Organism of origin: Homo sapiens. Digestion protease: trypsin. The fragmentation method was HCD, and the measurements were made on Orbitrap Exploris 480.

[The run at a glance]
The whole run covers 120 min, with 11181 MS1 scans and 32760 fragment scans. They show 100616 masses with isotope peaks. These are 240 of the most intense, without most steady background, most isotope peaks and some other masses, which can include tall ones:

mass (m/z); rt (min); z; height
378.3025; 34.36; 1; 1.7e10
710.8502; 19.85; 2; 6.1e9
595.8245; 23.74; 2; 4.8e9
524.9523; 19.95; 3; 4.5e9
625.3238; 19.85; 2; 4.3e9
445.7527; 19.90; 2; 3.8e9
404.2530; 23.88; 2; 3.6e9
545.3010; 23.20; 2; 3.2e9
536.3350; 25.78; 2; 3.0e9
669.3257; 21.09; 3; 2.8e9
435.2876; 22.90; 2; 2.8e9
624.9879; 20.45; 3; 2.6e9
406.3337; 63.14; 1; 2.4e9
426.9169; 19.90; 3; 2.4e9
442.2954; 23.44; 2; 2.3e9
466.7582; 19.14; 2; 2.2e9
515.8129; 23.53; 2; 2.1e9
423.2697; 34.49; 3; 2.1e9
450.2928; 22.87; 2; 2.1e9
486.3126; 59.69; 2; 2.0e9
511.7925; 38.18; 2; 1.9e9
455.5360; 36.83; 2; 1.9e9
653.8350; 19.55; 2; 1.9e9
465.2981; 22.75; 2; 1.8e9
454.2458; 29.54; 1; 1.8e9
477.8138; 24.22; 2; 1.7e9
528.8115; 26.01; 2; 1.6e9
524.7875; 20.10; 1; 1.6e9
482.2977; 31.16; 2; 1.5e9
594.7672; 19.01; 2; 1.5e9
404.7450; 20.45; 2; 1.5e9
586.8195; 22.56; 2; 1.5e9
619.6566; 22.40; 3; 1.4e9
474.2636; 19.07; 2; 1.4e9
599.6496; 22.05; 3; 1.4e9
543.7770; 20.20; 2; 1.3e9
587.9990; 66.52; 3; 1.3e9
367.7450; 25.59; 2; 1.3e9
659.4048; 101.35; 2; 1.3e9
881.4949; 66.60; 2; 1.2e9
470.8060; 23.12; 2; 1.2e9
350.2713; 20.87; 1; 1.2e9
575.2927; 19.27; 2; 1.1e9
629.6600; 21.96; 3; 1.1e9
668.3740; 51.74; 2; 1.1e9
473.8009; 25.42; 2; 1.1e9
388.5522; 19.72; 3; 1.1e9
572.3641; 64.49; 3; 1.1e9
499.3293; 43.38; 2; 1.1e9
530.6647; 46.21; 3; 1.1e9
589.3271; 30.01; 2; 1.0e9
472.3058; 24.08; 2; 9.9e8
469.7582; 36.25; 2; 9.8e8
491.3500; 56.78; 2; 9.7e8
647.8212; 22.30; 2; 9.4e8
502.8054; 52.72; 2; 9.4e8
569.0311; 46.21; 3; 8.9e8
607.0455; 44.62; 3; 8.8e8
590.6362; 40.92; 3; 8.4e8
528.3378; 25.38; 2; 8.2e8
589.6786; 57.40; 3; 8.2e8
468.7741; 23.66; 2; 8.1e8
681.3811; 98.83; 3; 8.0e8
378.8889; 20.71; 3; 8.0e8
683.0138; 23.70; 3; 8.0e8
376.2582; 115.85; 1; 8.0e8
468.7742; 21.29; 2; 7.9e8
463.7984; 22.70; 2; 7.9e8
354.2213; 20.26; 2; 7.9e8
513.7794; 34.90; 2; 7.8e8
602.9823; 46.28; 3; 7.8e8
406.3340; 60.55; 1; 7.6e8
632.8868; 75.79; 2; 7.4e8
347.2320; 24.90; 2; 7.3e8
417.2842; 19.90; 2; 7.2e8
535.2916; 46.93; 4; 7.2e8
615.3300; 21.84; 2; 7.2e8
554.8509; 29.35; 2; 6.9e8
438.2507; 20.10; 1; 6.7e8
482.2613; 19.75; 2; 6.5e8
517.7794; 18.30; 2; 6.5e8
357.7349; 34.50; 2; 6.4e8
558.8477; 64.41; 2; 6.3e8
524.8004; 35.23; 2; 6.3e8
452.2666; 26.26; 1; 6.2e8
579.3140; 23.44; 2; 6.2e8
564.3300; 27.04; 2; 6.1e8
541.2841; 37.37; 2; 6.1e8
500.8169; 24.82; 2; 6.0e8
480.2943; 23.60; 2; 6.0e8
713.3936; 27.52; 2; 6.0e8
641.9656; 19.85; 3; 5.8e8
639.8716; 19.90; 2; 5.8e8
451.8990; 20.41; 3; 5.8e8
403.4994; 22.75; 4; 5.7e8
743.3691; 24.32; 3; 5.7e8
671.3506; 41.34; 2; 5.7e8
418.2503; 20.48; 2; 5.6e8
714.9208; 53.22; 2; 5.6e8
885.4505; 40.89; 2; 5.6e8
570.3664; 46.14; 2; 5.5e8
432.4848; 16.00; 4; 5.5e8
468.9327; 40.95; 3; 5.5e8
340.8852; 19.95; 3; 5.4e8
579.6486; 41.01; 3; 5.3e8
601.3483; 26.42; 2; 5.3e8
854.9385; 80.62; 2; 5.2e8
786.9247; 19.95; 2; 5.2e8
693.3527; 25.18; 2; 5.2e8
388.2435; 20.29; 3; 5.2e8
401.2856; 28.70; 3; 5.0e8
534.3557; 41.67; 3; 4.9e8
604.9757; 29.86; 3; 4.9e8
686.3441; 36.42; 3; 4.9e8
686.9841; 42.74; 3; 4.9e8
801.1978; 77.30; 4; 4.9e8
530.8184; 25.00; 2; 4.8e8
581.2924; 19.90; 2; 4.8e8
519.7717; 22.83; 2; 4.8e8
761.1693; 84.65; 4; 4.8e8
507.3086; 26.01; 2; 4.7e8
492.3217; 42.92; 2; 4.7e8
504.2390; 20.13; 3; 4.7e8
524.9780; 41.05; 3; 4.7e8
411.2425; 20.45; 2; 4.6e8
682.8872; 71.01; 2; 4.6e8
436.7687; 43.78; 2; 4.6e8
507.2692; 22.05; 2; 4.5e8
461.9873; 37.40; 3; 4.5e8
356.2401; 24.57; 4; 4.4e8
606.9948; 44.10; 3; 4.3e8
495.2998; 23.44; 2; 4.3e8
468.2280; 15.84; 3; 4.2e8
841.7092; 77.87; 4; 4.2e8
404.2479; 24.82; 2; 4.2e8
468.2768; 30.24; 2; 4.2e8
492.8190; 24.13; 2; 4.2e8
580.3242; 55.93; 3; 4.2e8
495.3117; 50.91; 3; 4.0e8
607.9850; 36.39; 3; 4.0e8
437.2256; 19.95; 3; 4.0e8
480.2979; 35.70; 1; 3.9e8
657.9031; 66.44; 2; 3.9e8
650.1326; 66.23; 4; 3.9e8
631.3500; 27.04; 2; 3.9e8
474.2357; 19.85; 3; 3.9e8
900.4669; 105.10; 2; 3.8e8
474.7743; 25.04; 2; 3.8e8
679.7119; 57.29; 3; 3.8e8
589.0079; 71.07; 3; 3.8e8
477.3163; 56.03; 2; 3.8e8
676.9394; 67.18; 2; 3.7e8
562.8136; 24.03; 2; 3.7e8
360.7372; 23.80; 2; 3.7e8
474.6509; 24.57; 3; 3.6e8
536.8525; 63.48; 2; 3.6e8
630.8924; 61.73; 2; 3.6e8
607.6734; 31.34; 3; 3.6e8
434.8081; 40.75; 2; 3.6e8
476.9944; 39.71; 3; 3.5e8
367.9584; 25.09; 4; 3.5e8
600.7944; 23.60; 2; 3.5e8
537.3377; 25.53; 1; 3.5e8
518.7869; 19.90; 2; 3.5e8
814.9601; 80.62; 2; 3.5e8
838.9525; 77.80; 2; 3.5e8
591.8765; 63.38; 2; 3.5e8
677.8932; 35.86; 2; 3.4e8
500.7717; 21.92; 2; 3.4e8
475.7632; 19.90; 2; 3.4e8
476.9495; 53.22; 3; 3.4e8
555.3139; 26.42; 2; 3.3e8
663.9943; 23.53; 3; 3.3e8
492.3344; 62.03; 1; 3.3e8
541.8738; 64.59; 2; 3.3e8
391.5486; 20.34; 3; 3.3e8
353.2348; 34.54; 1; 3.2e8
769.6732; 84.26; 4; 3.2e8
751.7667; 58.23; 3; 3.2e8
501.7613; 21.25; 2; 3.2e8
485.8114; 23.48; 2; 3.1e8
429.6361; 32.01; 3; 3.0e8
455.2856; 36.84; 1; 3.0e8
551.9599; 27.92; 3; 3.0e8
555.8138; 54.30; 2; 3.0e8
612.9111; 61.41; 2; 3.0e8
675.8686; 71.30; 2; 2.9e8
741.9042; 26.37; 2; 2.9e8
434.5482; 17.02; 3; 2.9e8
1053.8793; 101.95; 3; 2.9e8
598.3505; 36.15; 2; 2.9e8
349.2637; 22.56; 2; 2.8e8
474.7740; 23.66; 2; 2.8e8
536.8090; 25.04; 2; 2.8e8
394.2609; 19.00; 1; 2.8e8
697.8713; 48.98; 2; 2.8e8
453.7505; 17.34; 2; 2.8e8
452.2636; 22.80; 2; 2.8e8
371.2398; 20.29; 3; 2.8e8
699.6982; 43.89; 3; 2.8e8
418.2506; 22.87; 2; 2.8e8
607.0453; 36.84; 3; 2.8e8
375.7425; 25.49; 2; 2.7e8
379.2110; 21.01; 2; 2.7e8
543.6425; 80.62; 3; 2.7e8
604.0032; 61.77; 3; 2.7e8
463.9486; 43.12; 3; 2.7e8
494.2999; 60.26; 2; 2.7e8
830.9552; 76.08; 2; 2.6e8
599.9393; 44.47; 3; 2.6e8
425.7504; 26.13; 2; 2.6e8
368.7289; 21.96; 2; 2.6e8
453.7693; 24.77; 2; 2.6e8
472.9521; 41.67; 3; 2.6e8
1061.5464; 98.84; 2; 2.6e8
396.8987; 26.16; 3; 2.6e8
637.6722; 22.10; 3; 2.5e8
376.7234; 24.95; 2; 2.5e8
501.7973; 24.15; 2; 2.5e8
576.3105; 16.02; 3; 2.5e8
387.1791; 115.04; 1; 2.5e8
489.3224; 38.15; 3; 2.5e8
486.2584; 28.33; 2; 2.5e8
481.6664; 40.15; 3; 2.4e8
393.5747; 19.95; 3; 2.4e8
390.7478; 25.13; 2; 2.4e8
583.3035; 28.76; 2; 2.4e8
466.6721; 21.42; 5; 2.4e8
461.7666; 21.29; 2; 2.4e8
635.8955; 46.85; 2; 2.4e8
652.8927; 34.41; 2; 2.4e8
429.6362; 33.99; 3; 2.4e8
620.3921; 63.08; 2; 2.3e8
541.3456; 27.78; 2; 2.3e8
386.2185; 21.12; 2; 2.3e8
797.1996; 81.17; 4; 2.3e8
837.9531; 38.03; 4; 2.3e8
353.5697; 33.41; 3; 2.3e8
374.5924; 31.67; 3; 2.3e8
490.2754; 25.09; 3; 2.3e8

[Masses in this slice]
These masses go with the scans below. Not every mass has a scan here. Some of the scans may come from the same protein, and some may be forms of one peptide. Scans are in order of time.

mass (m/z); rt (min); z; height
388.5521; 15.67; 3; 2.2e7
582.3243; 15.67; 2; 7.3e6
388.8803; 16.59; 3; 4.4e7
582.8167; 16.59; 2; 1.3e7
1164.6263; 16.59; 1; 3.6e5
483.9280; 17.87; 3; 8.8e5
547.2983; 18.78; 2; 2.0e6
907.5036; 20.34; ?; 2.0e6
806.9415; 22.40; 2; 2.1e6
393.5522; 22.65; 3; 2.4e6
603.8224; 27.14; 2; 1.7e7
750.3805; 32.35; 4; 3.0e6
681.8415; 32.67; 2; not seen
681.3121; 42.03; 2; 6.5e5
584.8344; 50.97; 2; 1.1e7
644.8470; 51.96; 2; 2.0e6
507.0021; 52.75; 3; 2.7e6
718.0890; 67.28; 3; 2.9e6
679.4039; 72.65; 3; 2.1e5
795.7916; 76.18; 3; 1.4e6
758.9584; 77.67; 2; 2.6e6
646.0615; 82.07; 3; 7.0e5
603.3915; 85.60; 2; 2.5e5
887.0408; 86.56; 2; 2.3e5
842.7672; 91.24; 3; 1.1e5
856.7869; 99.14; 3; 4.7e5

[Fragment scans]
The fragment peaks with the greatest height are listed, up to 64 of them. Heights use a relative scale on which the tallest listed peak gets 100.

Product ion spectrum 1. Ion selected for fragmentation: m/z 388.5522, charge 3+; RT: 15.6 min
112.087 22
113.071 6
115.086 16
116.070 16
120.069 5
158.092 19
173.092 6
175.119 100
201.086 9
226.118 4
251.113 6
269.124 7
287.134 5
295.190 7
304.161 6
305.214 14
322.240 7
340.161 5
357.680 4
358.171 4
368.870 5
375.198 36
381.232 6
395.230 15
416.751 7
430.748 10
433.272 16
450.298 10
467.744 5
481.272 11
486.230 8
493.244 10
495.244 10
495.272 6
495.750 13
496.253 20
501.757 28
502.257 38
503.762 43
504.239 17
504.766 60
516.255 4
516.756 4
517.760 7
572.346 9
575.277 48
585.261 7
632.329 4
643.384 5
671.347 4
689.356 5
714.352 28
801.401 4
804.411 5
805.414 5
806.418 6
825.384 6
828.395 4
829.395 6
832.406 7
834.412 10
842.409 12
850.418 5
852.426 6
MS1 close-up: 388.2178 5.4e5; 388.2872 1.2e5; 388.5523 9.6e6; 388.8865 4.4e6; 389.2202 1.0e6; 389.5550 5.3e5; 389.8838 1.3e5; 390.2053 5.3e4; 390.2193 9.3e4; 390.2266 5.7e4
Matched peaks: 112.087 = imm. R-NH3, 158.092 = y1-NH3+, 173.092 = int(AE-CO), 175.119 = y1+, 201.086 = int(AE), 287.134 = y2-NH3+, 295.190 = b2++, 304.161 = y2+, 305.214 = whole tag, 357.680 = y6-NH3++, 358.171 = y3-NH3+, 375.198 = y3+, 395.230 = b4++, 430.748 = b5++, 433.272 = b1+, 486.230 = y4-H2O+, 495.272 = b6++, 504.239 = y4+, 572.346 = b2-NH3+, 575.277 = y5+, 643.384 = b3-NH3+, 714.352 = y6-NH3+
Proposed sequence: [TMTpro]-QRAEAER - confident
Source protein: Plectin (PLEC, Q15149) (or a close relative)

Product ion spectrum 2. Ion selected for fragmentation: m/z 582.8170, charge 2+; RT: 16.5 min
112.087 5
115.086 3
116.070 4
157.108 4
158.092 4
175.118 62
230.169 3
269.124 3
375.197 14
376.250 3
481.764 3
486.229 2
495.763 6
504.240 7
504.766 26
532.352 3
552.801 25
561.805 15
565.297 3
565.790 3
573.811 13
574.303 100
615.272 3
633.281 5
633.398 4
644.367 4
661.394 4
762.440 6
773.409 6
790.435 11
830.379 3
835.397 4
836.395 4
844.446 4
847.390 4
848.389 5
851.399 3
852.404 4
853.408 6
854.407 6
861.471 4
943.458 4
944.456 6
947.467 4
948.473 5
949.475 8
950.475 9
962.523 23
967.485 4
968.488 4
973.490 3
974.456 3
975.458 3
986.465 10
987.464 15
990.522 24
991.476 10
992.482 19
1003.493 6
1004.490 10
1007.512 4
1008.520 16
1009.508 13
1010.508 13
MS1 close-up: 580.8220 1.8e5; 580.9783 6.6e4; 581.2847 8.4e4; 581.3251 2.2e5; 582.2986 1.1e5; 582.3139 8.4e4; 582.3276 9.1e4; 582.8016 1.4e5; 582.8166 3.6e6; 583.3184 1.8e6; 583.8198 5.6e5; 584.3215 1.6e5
Matched peaks: 112.087 = imm. R-NH3, 157.108 = y1-H2O+, 158.092 = y1-NH3+, 175.118 = y1+, 375.197 = y3+, 376.250 = b1+, 486.229 = y4-H2O+, 495.763 = b6++, 504.240 = y4+, 532.352 = b2+, 573.811 = precursor-H2O++, 574.303 = precursor-NH3++, 615.272 = y5-H2O+, 633.281 = y5+, 633.398 = a3+, 644.367 = b3-NH3+, 661.394 = b3+, 762.440 = a4+, 773.409 = b4-NH3+, 790.435 = b4+, 844.446 = b5-NH3+, 861.471 = b5+, 962.523 = a6+, 973.490 = b6-NH3+, 990.522 = b6+
Proposed sequence: [TMTpro]-AREEAER - confident
Source protein: Plectin (PLEC, Q15149)

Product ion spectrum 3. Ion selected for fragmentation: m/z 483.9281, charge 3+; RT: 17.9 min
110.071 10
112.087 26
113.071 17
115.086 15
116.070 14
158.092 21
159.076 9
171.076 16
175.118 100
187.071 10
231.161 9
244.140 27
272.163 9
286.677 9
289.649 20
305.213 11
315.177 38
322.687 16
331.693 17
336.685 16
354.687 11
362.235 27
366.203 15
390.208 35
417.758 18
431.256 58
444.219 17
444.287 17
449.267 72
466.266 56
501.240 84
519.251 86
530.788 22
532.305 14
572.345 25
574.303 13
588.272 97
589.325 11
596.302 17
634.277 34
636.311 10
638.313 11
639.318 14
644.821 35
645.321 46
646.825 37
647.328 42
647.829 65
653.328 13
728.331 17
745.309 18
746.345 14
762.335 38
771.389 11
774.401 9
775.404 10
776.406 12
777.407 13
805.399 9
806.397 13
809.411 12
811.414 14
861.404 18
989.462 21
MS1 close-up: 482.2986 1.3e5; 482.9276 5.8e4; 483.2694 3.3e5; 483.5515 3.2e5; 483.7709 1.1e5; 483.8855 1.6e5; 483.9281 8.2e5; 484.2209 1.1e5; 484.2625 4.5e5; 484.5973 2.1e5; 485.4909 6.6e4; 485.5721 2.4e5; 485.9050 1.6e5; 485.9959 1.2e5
Matched peaks: 112.087 = imm. R-NH3, 158.092 = y1-NH3+, 175.118 = y1+, 231.161 = b1++, 286.677 = b2-NH3++, 305.213 = whole tag, 390.208 = y3+, 466.266 = b5++, 501.240 = y4-H2O+, 519.251 = y4+, 530.788 = b6++, 572.345 = b2-NH3+, 574.303 = b7++, 634.277 = y5+, 745.309 = y6-NH3+, 762.335 = y6+, 861.404 = y7+, 989.462 = y8+
Proposed sequence: [TMTpro]-RQVQDESQR - confident
Source protein: Plectin (PLEC, Q15149)

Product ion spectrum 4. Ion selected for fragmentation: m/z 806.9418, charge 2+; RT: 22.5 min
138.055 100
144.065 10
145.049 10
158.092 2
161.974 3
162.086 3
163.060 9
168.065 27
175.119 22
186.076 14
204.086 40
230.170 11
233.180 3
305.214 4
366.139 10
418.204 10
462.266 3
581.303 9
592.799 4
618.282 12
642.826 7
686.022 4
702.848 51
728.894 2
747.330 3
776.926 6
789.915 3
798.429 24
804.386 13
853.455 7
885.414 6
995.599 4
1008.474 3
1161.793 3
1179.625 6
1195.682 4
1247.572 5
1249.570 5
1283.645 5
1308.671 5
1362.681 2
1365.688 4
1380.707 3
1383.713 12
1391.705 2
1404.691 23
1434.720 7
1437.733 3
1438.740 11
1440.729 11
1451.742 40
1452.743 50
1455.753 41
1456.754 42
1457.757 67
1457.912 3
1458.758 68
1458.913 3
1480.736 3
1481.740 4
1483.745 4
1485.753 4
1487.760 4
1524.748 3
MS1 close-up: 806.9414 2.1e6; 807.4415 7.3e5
Matched peaks: 158.092 = y1-NH3+, 175.119 = y1+, 305.214 = whole tag, 418.204 = y3+, 618.282 = y5+, 747.330 = y6+, 798.429 = precursor-NH3++, 995.599 = b3+, 1179.625 = y7+, 1195.682 = b5+
Proposed sequence: [TMTpro]-EK[TMTpro]EAENER - fairly confident
Source protein: Plectin (PLEC, Q15149)

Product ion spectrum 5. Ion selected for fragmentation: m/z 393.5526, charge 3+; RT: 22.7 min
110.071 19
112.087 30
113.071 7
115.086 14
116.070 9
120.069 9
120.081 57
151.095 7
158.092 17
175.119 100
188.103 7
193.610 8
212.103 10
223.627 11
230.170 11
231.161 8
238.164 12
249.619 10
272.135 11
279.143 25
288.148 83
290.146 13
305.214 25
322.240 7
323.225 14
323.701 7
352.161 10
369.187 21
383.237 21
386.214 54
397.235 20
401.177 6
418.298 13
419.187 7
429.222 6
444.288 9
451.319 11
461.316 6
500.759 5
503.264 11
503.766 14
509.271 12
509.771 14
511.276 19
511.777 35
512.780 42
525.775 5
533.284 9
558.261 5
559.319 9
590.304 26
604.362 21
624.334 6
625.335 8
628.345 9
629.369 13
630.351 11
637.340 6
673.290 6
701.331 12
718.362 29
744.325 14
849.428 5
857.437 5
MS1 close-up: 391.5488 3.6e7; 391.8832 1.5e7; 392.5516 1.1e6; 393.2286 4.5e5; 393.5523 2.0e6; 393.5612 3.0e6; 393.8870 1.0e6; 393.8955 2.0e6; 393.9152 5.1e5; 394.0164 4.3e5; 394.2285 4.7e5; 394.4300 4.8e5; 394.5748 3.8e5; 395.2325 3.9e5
Matched peaks: 112.087 = imm. R-NH3, 158.092 = y1-NH3+, 175.119 = y1+, 223.627 = y3++, 272.135 = y2-H2O+, 279.143 = y4-H2O++, 288.148 = y4++, 290.146 = y2+, 305.214 = whole tag, 401.177 = int(DER), 418.298 = b1+, 429.222 = y3-NH3+, 558.261 = y4-NH3+, 604.362 = b3+, 673.290 = y5-NH3+, 744.325 = y6-NH3+
Proposed sequence: [TMTpro]-IADERDR - confident
Source protein: a variant or close relative of Plectin (PLEC, Q15149)

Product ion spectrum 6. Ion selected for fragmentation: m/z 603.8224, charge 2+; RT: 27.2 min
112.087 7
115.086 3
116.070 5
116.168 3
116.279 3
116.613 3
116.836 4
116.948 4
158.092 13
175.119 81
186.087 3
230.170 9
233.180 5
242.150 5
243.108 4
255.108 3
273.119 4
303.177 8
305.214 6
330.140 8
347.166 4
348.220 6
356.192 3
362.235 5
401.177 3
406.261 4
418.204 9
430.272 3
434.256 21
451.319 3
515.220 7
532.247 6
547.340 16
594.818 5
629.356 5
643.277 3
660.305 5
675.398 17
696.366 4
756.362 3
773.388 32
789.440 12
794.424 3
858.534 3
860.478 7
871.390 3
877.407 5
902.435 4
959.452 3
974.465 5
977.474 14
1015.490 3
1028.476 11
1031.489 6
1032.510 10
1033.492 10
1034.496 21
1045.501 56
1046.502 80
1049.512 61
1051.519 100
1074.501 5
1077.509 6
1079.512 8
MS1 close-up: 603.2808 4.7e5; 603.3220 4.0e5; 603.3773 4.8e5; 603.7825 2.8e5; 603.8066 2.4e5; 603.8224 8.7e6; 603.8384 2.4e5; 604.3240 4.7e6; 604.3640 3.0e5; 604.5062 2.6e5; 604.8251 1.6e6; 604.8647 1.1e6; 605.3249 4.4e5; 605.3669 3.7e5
Matched peaks: 112.087 = imm. R-NH3, 158.092 = y1-NH3+, 175.119 = y1+, 243.108 = int(NAG), 273.119 = y2-NH3+, 305.214 = whole tag, 330.140 = y3-NH3+, 347.166 = y3+, 356.192 = int(LQN), 401.177 = y4-NH3+, 406.261 = a1+, 418.204 = y4+, 434.256 = b1+, 515.220 = y5-NH3+, 532.247 = y5+, 547.340 = b2+, 594.818 = precursor-H2O++, 643.277 = y6-NH3+, 660.305 = y6+, 675.398 = b3+, 756.362 = y7-NH3+, 773.388 = y7+, 789.440 = b4+, 860.478 = b5+
Proposed sequence: [TMTpro]-ELQNAGDR - confident
Source protein: Plectin (PLEC, Q15149)

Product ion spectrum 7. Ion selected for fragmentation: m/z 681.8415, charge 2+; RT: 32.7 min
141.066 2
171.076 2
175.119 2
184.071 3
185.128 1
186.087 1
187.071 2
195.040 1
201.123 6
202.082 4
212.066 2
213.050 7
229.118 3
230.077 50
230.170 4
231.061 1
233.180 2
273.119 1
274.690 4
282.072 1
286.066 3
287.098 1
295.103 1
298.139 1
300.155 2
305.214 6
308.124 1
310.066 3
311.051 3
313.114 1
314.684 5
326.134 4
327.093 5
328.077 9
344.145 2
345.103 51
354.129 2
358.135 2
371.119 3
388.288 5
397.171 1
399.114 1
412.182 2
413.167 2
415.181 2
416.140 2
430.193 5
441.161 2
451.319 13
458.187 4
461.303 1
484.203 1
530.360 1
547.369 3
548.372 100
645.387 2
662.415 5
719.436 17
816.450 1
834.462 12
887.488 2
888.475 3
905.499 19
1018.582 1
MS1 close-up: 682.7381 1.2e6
Matched peaks: 185.128 = int(IA), 187.071 = int(AD), 201.123 = int(DI-CO), 202.082 = a2+, 212.066 = b2-H2O+, 213.050 = b2-NH3+, 229.118 = int(DI), 230.077 = b2+, 231.061 = int(DD), 287.098 = int(DGN), 300.155 = int(DIA), 305.214 = whole tag, 327.093 = b3-H2O+, 328.077 = b3-NH3+, 344.145 = int(DDI), 345.103 = b3+, 358.135 = int(ADGN), 415.181 = int(DDIA), 430.193 = a4+, 441.161 = b4-NH3+, 451.319 = y1+, 458.187 = b4+, 530.360 = y2-H2O+, 548.372 = y2+, 645.387 = y3-NH3+, 662.415 = y3+, 719.436 = y4+, 816.450 = y5-H2O+, 834.462 = y5+, 887.488 = y6-H2O+, 888.475 = y6-NH3+, 905.499 = y6+, 1018.582 = y7+
Proposed sequence: NDDIADGNPK[TMTpro] - confident
Source protein: Plectin (PLEC, Q15149)

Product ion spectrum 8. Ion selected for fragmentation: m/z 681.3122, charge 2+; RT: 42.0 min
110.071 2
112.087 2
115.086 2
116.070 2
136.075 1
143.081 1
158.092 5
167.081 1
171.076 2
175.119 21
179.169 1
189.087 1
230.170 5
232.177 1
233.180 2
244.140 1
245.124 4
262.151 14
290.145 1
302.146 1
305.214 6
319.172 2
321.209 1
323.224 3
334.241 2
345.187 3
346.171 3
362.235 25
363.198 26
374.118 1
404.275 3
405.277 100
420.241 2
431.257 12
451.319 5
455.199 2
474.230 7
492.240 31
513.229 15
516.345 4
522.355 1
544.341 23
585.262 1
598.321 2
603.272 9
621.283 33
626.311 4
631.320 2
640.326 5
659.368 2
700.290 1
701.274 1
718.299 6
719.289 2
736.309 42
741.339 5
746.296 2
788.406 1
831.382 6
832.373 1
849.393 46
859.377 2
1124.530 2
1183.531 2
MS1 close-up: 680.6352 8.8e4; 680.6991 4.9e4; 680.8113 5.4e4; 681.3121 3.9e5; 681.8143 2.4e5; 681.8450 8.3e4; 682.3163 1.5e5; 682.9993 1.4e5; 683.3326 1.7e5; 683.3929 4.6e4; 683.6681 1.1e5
Matched peaks: 112.087 = imm. R-NH3, 158.092 = y1-NH3+, 171.076 = int(TS-H2O), 175.119 = y1+, 189.087 = int(TS), 244.140 = y2-H2O+, 245.124 = y2-NH3+, 262.151 = y2+, 305.214 = whole tag, 334.241 = a1+, 345.187 = y3-H2O+, 346.171 = y3-NH3+, 362.235 = b1+, 363.198 = y3+, 374.118 = int(DEE), 474.230 = y4-H2O+, 492.240 = y4+, 513.229 = b2+, 598.321 = a3+, 603.272 = y5-H2O+, 621.283 = y5+, 626.311 = b3+, 718.299 = y6-H2O+, 719.289 = y6-NH3+, 736.309 = y6+, 741.339 = b4+, 831.382 = y7-H2O+, 832.373 = y7-NH3+, 849.393 = y7+
Proposed sequence: [TMTpro]-GC[Trioxidation]LDEETSR - fairly confident
Source protein: Plectin (PLEC, Q15149)

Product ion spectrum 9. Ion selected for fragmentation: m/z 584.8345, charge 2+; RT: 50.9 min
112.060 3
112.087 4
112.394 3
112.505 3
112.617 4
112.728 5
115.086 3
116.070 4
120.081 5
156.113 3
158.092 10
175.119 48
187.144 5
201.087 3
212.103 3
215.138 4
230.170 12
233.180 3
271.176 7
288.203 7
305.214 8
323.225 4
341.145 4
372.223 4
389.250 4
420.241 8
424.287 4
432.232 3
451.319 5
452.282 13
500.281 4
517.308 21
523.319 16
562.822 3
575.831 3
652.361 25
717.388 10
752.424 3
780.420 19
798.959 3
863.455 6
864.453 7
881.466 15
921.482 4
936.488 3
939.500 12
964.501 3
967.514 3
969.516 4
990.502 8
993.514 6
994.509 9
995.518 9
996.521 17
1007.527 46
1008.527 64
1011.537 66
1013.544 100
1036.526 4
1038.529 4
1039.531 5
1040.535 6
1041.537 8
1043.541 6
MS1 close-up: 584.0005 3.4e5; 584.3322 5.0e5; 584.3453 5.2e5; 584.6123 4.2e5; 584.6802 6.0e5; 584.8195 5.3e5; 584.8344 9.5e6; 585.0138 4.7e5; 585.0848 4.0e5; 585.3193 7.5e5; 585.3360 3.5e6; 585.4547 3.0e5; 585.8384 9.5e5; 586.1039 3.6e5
Matched peaks: 112.087 = imm. R-NH3, 120.081 = imm. F, 158.092 = y1-NH3+, 175.119 = y1+, 271.176 = y2-NH3+, 288.203 = y2+, 305.214 = whole tag, 372.223 = y3-NH3+, 389.250 = y3+, 424.287 = a1+, 452.282 = b1+, 500.281 = y4-NH3+, 517.308 = y4+, 523.319 = b2+, 575.831 = precursor-H2O++, 652.361 = b3+, 717.388 = y6+, 752.424 = a4+, 780.420 = b4+, 863.455 = b5-H2O+, 864.453 = b5-H2O+ M+1, 881.466 = b5+
Proposed sequence: [TMTpro]-FAEQTLR - confident
Source protein: Plectin (PLEC, Q15149)

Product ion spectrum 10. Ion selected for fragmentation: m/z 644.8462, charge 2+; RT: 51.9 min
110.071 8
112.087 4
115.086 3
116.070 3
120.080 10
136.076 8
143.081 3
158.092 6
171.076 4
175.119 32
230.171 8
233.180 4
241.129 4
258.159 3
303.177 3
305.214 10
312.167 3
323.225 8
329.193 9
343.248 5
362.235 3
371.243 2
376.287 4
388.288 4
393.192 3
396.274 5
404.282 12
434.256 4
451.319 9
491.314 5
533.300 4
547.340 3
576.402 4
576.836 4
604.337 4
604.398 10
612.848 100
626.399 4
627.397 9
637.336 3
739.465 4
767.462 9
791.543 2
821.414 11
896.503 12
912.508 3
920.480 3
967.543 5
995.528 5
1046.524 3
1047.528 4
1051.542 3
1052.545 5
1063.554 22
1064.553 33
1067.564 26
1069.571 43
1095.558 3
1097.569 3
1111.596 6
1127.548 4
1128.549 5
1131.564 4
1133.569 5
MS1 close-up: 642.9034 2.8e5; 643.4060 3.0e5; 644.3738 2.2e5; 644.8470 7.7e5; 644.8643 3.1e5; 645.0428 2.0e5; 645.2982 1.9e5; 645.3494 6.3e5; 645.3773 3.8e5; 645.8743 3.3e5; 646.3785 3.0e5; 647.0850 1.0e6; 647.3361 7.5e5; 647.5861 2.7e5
Matched peaks: 112.087 = imm. R-NH3, 136.076 = imm. Y, 158.092 = y1-NH3+, 175.119 = y1+, 305.214 = whole tag, 329.193 = y3-CH4SO+, 376.287 = a1+, 393.192 = y3+, 404.282 = b1+, 491.314 = b2+, 576.402 = a3+, 604.398 = b3+, 612.848 = precursor-CH4SO++, 739.465 = a4+, 767.462 = b4+, 821.414 = y7-CH4SO+, 896.503 = b5+, 967.543 = b6+
Proposed sequence: [TMTpro]-VSIYEAM[Oxidation]R - confident
Source protein: Plectin (PLEC, Q15149)

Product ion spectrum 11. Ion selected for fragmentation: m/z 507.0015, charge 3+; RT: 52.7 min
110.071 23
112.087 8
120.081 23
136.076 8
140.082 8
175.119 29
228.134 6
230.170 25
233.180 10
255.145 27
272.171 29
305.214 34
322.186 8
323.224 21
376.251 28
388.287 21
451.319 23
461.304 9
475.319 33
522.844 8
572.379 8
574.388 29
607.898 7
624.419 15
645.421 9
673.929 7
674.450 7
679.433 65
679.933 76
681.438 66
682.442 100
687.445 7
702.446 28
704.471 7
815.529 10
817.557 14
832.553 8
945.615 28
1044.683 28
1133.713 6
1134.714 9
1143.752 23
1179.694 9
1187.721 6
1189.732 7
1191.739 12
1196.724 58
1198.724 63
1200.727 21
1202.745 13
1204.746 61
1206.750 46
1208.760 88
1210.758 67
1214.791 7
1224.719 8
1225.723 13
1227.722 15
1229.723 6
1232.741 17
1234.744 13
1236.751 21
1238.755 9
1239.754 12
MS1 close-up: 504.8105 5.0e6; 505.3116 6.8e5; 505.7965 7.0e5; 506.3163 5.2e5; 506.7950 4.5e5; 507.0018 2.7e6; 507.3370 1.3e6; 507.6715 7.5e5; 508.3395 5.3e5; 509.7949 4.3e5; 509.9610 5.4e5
Matched peaks: 112.087 = imm. R-NH3, 175.119 = y1+, 255.145 = y2-NH3+, 272.171 = y2+, 305.214 = whole tag, 376.251 = b1+, 475.319 = b2+, 522.844 = y6++, 572.379 = y7++, 574.388 = b3+, 624.419 = b6++, 674.450 = a4+, 687.445 = y3-NH3+, 702.446 = b4+, 704.471 = y3+, 815.529 = b5+, 817.557 = y4+, 945.615 = y5+, 1044.683 = y6+, 1143.752 = y7+
Proposed sequence: [TMTpro]-AVVQLK[TMTpro]PR - confident
Source protein: Plectin (PLEC, Q15149)

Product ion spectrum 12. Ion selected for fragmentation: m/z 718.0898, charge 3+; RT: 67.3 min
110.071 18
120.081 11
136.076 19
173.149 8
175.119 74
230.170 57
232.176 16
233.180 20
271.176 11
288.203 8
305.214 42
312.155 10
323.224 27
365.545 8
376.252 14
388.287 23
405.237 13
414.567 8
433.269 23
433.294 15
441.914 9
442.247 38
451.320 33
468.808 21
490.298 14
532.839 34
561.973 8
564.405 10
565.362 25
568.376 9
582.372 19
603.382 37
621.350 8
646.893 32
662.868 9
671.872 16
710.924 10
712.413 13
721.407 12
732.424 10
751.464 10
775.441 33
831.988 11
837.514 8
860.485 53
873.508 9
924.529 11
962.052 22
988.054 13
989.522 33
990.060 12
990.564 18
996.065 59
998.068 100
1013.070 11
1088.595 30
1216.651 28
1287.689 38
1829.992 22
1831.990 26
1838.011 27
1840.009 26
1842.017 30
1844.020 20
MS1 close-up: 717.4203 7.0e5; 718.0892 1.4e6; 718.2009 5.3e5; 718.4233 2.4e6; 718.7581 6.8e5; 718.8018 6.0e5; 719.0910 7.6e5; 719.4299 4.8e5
Matched peaks: 175.119 = y1+, 271.176 = y2-NH3+, 288.203 = y2+, 305.214 = whole tag, 433.269 = b1+, 433.294 = b2++, 468.808 = b3++, 490.298 = y4+, 532.839 = b4++, 582.372 = b5++, 603.382 = y5+, 646.893 = b6++, 710.924 = b7++, 712.413 = precursor-NH3+++, 732.424 = y6+, 775.441 = b8++, 831.988 = b9++, 860.485 = y7+, 873.508 = b10-H2O++, 924.529 = b11-NH3++, 989.522 = y8+, 1088.595 = y9+, 1216.651 = y10+, 1287.689 = y11+
Proposed sequence: [TMTpro]-QK[TMTpro]AQVEQELTTLR - confident
Source protein: Plectin (PLEC, Q15149)

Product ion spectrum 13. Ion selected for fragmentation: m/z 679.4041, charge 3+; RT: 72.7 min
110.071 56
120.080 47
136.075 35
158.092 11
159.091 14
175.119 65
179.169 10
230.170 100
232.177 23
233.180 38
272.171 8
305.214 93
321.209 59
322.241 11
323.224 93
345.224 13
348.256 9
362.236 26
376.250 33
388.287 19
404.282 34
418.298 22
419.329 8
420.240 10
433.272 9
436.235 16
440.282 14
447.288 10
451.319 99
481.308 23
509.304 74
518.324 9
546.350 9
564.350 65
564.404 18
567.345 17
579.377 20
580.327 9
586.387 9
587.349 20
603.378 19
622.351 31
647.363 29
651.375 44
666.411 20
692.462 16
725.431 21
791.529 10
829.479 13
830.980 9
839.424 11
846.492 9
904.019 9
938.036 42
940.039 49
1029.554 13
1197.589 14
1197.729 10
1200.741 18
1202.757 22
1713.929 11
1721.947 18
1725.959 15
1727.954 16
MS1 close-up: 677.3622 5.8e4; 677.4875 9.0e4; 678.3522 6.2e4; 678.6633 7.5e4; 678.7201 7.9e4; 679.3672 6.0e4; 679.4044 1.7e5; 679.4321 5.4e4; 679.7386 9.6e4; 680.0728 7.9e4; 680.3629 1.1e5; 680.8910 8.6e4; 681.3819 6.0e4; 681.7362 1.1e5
Matched peaks: 158.092 = y1-NH3+, 175.119 = y1+, 305.214 = whole tag, 345.224 = y3+, 348.256 = a1+, 376.250 = b1+, 447.288 = b2+, 518.324 = b3+, 587.349 = y5+, 725.431 = b9++, 829.479 = y7+, 830.980 = y13++, 846.492 = b11++, 1029.554 = y9+
Proposed sequence: [TMTpro]-AAAGK[TMTpro]AELELELGR - fairly confident
Source protein: Plectin (PLEC, Q15149)

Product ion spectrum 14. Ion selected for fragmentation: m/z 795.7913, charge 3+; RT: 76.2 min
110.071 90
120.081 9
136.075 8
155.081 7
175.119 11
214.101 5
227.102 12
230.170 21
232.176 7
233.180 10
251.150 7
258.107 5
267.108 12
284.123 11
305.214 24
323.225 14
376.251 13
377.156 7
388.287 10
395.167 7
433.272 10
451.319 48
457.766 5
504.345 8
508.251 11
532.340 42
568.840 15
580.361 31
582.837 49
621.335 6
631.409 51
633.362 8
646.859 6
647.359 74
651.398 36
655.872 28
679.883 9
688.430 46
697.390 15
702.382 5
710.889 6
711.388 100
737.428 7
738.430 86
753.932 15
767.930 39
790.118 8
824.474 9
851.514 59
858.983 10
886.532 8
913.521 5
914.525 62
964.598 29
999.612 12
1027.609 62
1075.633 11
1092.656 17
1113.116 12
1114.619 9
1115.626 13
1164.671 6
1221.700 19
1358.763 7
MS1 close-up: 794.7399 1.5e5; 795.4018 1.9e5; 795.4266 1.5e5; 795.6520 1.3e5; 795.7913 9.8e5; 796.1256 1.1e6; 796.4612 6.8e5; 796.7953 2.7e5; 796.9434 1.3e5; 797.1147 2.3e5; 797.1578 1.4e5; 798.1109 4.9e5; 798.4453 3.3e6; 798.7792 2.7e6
Matched peaks: 110.071 = imm. H, 155.081 = int(GP), 227.102 = int(PE), 251.150 = int(LH), 258.107 = int(EQ), 267.108 = int(HE), 284.123 = int(GPE), 305.214 = whole tag, 376.251 = b1+, 377.156 = int(HEQ-H2O), 395.167 = int(HEQ), 433.272 = b2+, 451.319 = y1+, 504.345 = a3+, 508.251 = int(LHEQ), 532.340 = b3+, 580.361 = y2+, 582.837 = b9++, 631.409 = b4+, 647.359 = b10++, 651.398 = y3+, 679.883 = y9++, 688.430 = b5+, 702.382 = b11-H2O++, 711.388 = b11++, 738.430 = y4+, 767.930 = b12++, 790.118 = precursor-NH3+++, 824.474 = b13++, 851.514 = y5+, 858.983 = b14-H2O++, 886.532 = a7+, 914.525 = b7+, 964.598 = y6+, 999.612 = a8+, 1027.609 = b8+, 1075.633 = y7-NH3+, 1092.656 = y7+, 1164.671 = b9+, 1221.700 = y8+, 1358.763 = y9+
Proposed sequence: [TMTpro]-AGVVGPELHEQLLSAEK[TMTpro] - confident
Source protein: Plectin (PLEC, Q15149)

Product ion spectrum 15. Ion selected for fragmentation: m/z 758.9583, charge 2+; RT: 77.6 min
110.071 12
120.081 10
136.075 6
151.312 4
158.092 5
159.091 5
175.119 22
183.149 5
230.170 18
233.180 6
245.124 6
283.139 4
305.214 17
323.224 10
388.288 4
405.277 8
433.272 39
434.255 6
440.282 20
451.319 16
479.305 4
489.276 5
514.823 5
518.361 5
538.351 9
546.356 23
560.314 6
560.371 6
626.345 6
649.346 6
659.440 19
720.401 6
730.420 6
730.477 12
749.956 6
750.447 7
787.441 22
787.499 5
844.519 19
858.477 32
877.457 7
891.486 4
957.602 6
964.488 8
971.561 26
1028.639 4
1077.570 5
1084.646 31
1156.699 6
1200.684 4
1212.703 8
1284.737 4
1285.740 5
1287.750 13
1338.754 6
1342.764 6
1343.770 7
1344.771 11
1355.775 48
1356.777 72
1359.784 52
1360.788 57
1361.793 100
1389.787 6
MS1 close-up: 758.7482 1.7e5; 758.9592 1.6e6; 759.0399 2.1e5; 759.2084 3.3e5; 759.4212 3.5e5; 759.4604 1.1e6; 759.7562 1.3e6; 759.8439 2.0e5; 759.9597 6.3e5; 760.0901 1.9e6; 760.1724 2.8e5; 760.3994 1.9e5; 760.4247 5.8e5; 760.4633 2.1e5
Matched peaks: 158.092 = y1-NH3+, 175.119 = y1+, 245.124 = y2-NH3+, 305.214 = whole tag, 405.277 = a1+, 433.272 = b1+, 489.276 = y5+, 518.361 = a2+, 546.356 = b2+, 560.314 = y6+, 659.440 = b3+, 730.420 = y8+, 730.477 = b4+, 749.956 = precursor-H2O++, 750.447 = precursor-NH3++, 787.441 = y9+, 787.499 = b5+, 844.519 = b6+, 858.477 = y10+, 957.602 = b7+, 971.561 = y11+, 1028.639 = b8+, 1084.646 = y12+, 1156.699 = b10+
Proposed sequence: [TMTpro]-QLLAGGIAGAVSR - confident
Source protein: Mitochondrial adenyl nucleotide antiporter SLC25A24 (SLC25A24, Q6NUK1)

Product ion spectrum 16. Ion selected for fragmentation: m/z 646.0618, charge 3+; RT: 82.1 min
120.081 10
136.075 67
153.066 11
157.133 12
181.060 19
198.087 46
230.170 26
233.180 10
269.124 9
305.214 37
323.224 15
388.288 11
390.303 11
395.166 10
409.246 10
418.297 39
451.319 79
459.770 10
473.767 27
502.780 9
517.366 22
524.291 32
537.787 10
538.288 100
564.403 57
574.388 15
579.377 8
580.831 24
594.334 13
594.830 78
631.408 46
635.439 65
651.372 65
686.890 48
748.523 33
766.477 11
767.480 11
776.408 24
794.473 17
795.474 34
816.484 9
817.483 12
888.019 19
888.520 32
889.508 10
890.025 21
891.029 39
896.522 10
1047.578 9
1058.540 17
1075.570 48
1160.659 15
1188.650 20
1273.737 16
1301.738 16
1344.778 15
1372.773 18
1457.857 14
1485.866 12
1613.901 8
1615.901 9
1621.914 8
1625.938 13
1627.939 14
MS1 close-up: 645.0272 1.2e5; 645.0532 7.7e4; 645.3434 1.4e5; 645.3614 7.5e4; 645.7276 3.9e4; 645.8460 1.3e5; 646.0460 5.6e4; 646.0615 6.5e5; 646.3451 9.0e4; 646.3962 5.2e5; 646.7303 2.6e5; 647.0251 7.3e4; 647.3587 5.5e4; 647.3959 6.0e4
Matched peaks: 305.214 = whole tag, 409.246 = b4++, 451.319 = y1+, 473.767 = b5++, 538.288 = b6++, 564.403 = y2+, 594.830 = b7++, 635.439 = y3+, 651.372 = b8++, 686.890 = b9++, 748.523 = y4+, 817.483 = b4+, 1047.578 = a6+, 1058.540 = b6-NH3+, 1075.570 = b6+, 1160.659 = a7+, 1188.650 = b7+, 1273.737 = a8+, 1301.738 = b8+, 1344.778 = a9+, 1372.773 = b9+, 1457.857 = y10-H2O+, 1485.866 = b10+
Proposed sequence: [TMTpro]-RQVEEEILALK[TMTpro] - confident
Source protein: Plectin (PLEC, Q15149)

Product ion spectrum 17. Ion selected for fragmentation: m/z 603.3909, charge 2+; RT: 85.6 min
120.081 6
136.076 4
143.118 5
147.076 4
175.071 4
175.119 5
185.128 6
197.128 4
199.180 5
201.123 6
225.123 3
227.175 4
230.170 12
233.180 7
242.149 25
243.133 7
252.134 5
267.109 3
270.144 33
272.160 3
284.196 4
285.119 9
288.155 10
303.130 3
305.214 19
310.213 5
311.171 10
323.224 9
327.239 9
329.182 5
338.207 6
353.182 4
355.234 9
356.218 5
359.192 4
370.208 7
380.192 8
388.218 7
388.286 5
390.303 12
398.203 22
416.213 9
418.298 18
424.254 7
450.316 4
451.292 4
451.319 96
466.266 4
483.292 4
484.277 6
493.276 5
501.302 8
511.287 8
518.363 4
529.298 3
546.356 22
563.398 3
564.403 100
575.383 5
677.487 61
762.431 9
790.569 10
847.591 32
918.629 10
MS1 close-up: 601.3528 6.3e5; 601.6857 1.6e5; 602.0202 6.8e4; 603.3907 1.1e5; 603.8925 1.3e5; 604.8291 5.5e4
Matched peaks: 147.076 = a2+, 175.071 = b2+, 185.128 = int(IA), 199.180 = int(LL-CO), 201.123 = int(SI), 227.175 = int(LL), 242.149 = int(IAG), 270.144 = b3-H2O+, 272.160 = int(SIA), 284.196 = int(GLL), 288.155 = b3+, 305.214 = whole tag, 329.182 = int(SIAG), 355.234 = int(IAGL), 359.192 = b4+, 388.218 = a5+, 398.203 = b5-H2O+, 416.213 = b5+, 451.319 = y1+, 501.302 = a6+, 511.287 = b6-H2O+, 529.298 = b6+, 564.403 = y2+, 677.487 = y3+, 790.569 = y4+, 847.591 = y5+, 918.629 = y6+
Proposed sequence: SSIAGLLLK[TMTpro] - confident
Source protein: Plectin (PLEC, Q15149)

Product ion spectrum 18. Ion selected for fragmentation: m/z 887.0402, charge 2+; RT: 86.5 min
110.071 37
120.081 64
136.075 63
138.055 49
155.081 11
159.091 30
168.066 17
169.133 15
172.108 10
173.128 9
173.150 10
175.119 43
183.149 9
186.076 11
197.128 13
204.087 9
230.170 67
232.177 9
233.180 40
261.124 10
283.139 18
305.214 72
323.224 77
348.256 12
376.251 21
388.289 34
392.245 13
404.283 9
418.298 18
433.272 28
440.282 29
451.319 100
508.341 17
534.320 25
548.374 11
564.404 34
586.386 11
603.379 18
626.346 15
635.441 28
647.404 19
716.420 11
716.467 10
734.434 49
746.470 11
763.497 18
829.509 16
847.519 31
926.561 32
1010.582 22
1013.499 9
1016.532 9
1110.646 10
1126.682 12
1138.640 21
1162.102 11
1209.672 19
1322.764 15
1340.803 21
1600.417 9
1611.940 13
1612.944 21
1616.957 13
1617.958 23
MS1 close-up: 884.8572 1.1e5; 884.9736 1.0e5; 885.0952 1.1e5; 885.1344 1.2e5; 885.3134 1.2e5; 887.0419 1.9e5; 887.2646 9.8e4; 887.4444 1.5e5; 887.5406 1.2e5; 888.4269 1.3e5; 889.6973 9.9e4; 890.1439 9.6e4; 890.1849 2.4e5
Matched peaks: 136.075 = imm. Y, 305.214 = whole tag, 433.272 = b1+, 451.319 = y1+, 534.320 = b2+, 564.404 = y2+, 635.441 = y3+, 647.404 = b3+, 716.420 = b4-H2O+, 734.434 = b4+, 746.470 = y4-NH3+, 763.497 = y4+, 829.509 = b5-H2O+, 847.519 = b5+, 926.561 = y5+, 1010.582 = b6+, 1110.646 = a7+, 1126.682 = y7+, 1138.640 = b7+, 1209.672 = b8+, 1322.764 = b9+, 1340.803 = y9+
Proposed sequence: [TMTpro]-QTLSIYQALK[TMTpro] - confident
Source protein: Plectin (PLEC, Q15149)

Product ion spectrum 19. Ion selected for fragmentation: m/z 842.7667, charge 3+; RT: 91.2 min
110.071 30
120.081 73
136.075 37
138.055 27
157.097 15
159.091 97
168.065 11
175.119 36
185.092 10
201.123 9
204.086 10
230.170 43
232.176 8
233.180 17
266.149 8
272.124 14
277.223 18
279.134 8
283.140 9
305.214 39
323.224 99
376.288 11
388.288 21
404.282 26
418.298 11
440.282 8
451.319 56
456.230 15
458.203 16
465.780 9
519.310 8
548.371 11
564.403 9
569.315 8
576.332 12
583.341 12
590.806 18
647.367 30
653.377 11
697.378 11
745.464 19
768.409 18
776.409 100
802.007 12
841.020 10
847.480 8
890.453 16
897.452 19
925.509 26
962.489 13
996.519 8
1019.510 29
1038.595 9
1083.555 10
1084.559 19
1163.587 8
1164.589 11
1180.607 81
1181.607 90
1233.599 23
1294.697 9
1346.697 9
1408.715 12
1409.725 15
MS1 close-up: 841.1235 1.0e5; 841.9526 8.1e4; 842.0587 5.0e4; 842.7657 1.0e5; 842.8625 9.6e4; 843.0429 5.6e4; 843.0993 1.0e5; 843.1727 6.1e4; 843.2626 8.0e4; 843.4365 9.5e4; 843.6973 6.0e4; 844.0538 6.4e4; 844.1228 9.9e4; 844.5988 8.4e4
Matched peaks: 110.071 = imm. H, 157.097 = int(GV), 159.091 = imm. W, 175.119 = y1+, 185.092 = int(PS), 272.124 = int(GVD), 305.214 = whole tag, 376.288 = a1+, 404.282 = b1+, 456.230 = y4+, 458.203 = int(WGVD), 519.310 = b2+, 569.315 = y5+, 576.332 = b3+, 590.806 = y11++, 647.367 = b4+, 697.378 = y6+, 768.409 = y7+, 776.409 = b5+, 897.452 = y8+, 962.489 = b6+, 996.519 = y9+, 1019.510 = b7+, 1083.555 = y10+, 1163.587 = y11-NH3+, 1164.589 = y11-NH3+ M+1, 1180.607 = y11+, 1181.607 = y11+ M+1, 1233.599 = b9+, 1346.697 = b10+, 1408.715 = y13+, 1409.725 = y13+ M+1
Proposed sequence: [TMTpro]-VDGAEWGVDLPSVEAQLGSHR - confident
Source protein: Plectin (PLEC, Q15149)

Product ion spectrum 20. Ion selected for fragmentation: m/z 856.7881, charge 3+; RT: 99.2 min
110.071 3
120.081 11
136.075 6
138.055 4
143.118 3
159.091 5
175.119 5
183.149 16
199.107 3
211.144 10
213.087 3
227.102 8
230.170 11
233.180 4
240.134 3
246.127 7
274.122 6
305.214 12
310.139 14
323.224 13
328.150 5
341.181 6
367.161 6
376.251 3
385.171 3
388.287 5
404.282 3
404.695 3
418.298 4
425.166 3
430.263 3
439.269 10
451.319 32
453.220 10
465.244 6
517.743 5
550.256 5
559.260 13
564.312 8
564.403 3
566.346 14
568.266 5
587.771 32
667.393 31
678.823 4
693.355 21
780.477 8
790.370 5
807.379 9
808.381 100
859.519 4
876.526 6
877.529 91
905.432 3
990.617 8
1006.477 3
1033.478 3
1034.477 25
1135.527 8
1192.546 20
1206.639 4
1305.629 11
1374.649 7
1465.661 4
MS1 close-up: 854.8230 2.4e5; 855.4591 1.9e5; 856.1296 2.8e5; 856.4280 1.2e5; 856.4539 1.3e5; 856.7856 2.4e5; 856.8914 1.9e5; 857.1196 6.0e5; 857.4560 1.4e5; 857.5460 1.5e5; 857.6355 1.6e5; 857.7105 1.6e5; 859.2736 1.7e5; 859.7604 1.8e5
Matched peaks: 183.149 = int(LP-CO), 199.107 = int(PE-CO), 211.144 = int(LP), 213.087 = int(DP), 227.102 = int(PE), 246.127 = int(LC[Carbamidomethyl]-CO), 274.122 = int(LC[Carbamidomethyl]), 305.214 = whole tag, 310.139 = int(PET-H2O), 328.150 = int(PET), 385.171 = int(PETG), 430.263 = y5-H2O++, 439.269 = y5++, 451.319 = y1+, 465.244 = b1+, 564.312 = b2+, 566.346 = y2+, 667.393 = y3+, 693.355 = b3+, 780.477 = y4+, 790.370 = b4-H2O+, 808.381 = b4+, 859.519 = y5-H2O+, 877.529 = y5+, 905.432 = b5+, 990.617 = y6+, 1006.477 = a6+, 1034.477 = b6+, 1135.527 = b7+, 1192.546 = b8+, 1305.629 = b9+, 1465.661 = b10+
Proposed sequence: [TMTpro]-C[Carbamidomethyl]VEDPETGLC[Carbamidomethyl]LLPLTDK[TMTpro] - confident
Source protein: Plectin (PLEC, Q15149)

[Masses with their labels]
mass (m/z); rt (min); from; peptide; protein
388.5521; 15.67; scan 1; [TMTpro]-QRAEAER; PLEC (or a close relative)
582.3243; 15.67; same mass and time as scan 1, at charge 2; [TMTpro]-QRAEAER; PLEC (or a close relative)
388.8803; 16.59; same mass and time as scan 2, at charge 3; [TMTpro]-AREEAER; PLEC
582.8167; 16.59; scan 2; [TMTpro]-AREEAER; PLEC
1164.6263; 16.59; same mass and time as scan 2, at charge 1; [TMTpro]-AREEAER; PLEC
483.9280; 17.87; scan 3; [TMTpro]-RQVQDESQR; PLEC
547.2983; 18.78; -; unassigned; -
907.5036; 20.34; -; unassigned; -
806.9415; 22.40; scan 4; [TMTpro]-EK[TMTpro]EAENER; PLEC
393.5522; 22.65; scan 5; [TMTpro]-IADERDR; a variant or close relative of PLEC
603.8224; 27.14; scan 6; [TMTpro]-ELQNAGDR; PLEC
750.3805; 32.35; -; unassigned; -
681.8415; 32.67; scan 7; NDDIADGNPK[TMTpro]; PLEC
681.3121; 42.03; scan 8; [TMTpro]-GC[Trioxidation]LDEETSR; PLEC
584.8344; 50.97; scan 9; [TMTpro]-FAEQTLR; PLEC
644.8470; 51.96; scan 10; [TMTpro]-VSIYEAM[Oxidation]R; PLEC
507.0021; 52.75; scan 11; [TMTpro]-AVVQLK[TMTpro]PR; PLEC
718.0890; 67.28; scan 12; [TMTpro]-QK[TMTpro]AQVEQELTTLR; PLEC
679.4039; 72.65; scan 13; [TMTpro]-AAAGK[TMTpro]AELELELGR; PLEC
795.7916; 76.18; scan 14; [TMTpro]-AGVVGPELHEQLLSAEK[TMTpro]; PLEC
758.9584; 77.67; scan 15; [TMTpro]-QLLAGGIAGAVSR; SLC25A24
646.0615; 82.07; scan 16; [TMTpro]-RQVEEEILALK[TMTpro]; PLEC
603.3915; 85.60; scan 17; SSIAGLLLK[TMTpro]; PLEC
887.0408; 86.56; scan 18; [TMTpro]-QTLSIYQALK[TMTpro]; PLEC
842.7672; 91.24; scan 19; [TMTpro]-VDGAEWGVDLPSVEAQLGSHR; PLEC
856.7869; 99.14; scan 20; [TMTpro]-C[Carbamidomethyl]VEDPETGLC[Carbamidomethyl]LLPLTDK[TMTpro]; PLEC

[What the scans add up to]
- Scans 1, 2, 3, 4, 5, 6, 7, 8, 9, 10, 11, 12, 13, 14, 16, 17, 18, 19 and 20: 19 peptides of Plectin (PLEC, Q15149) or of its close relatives.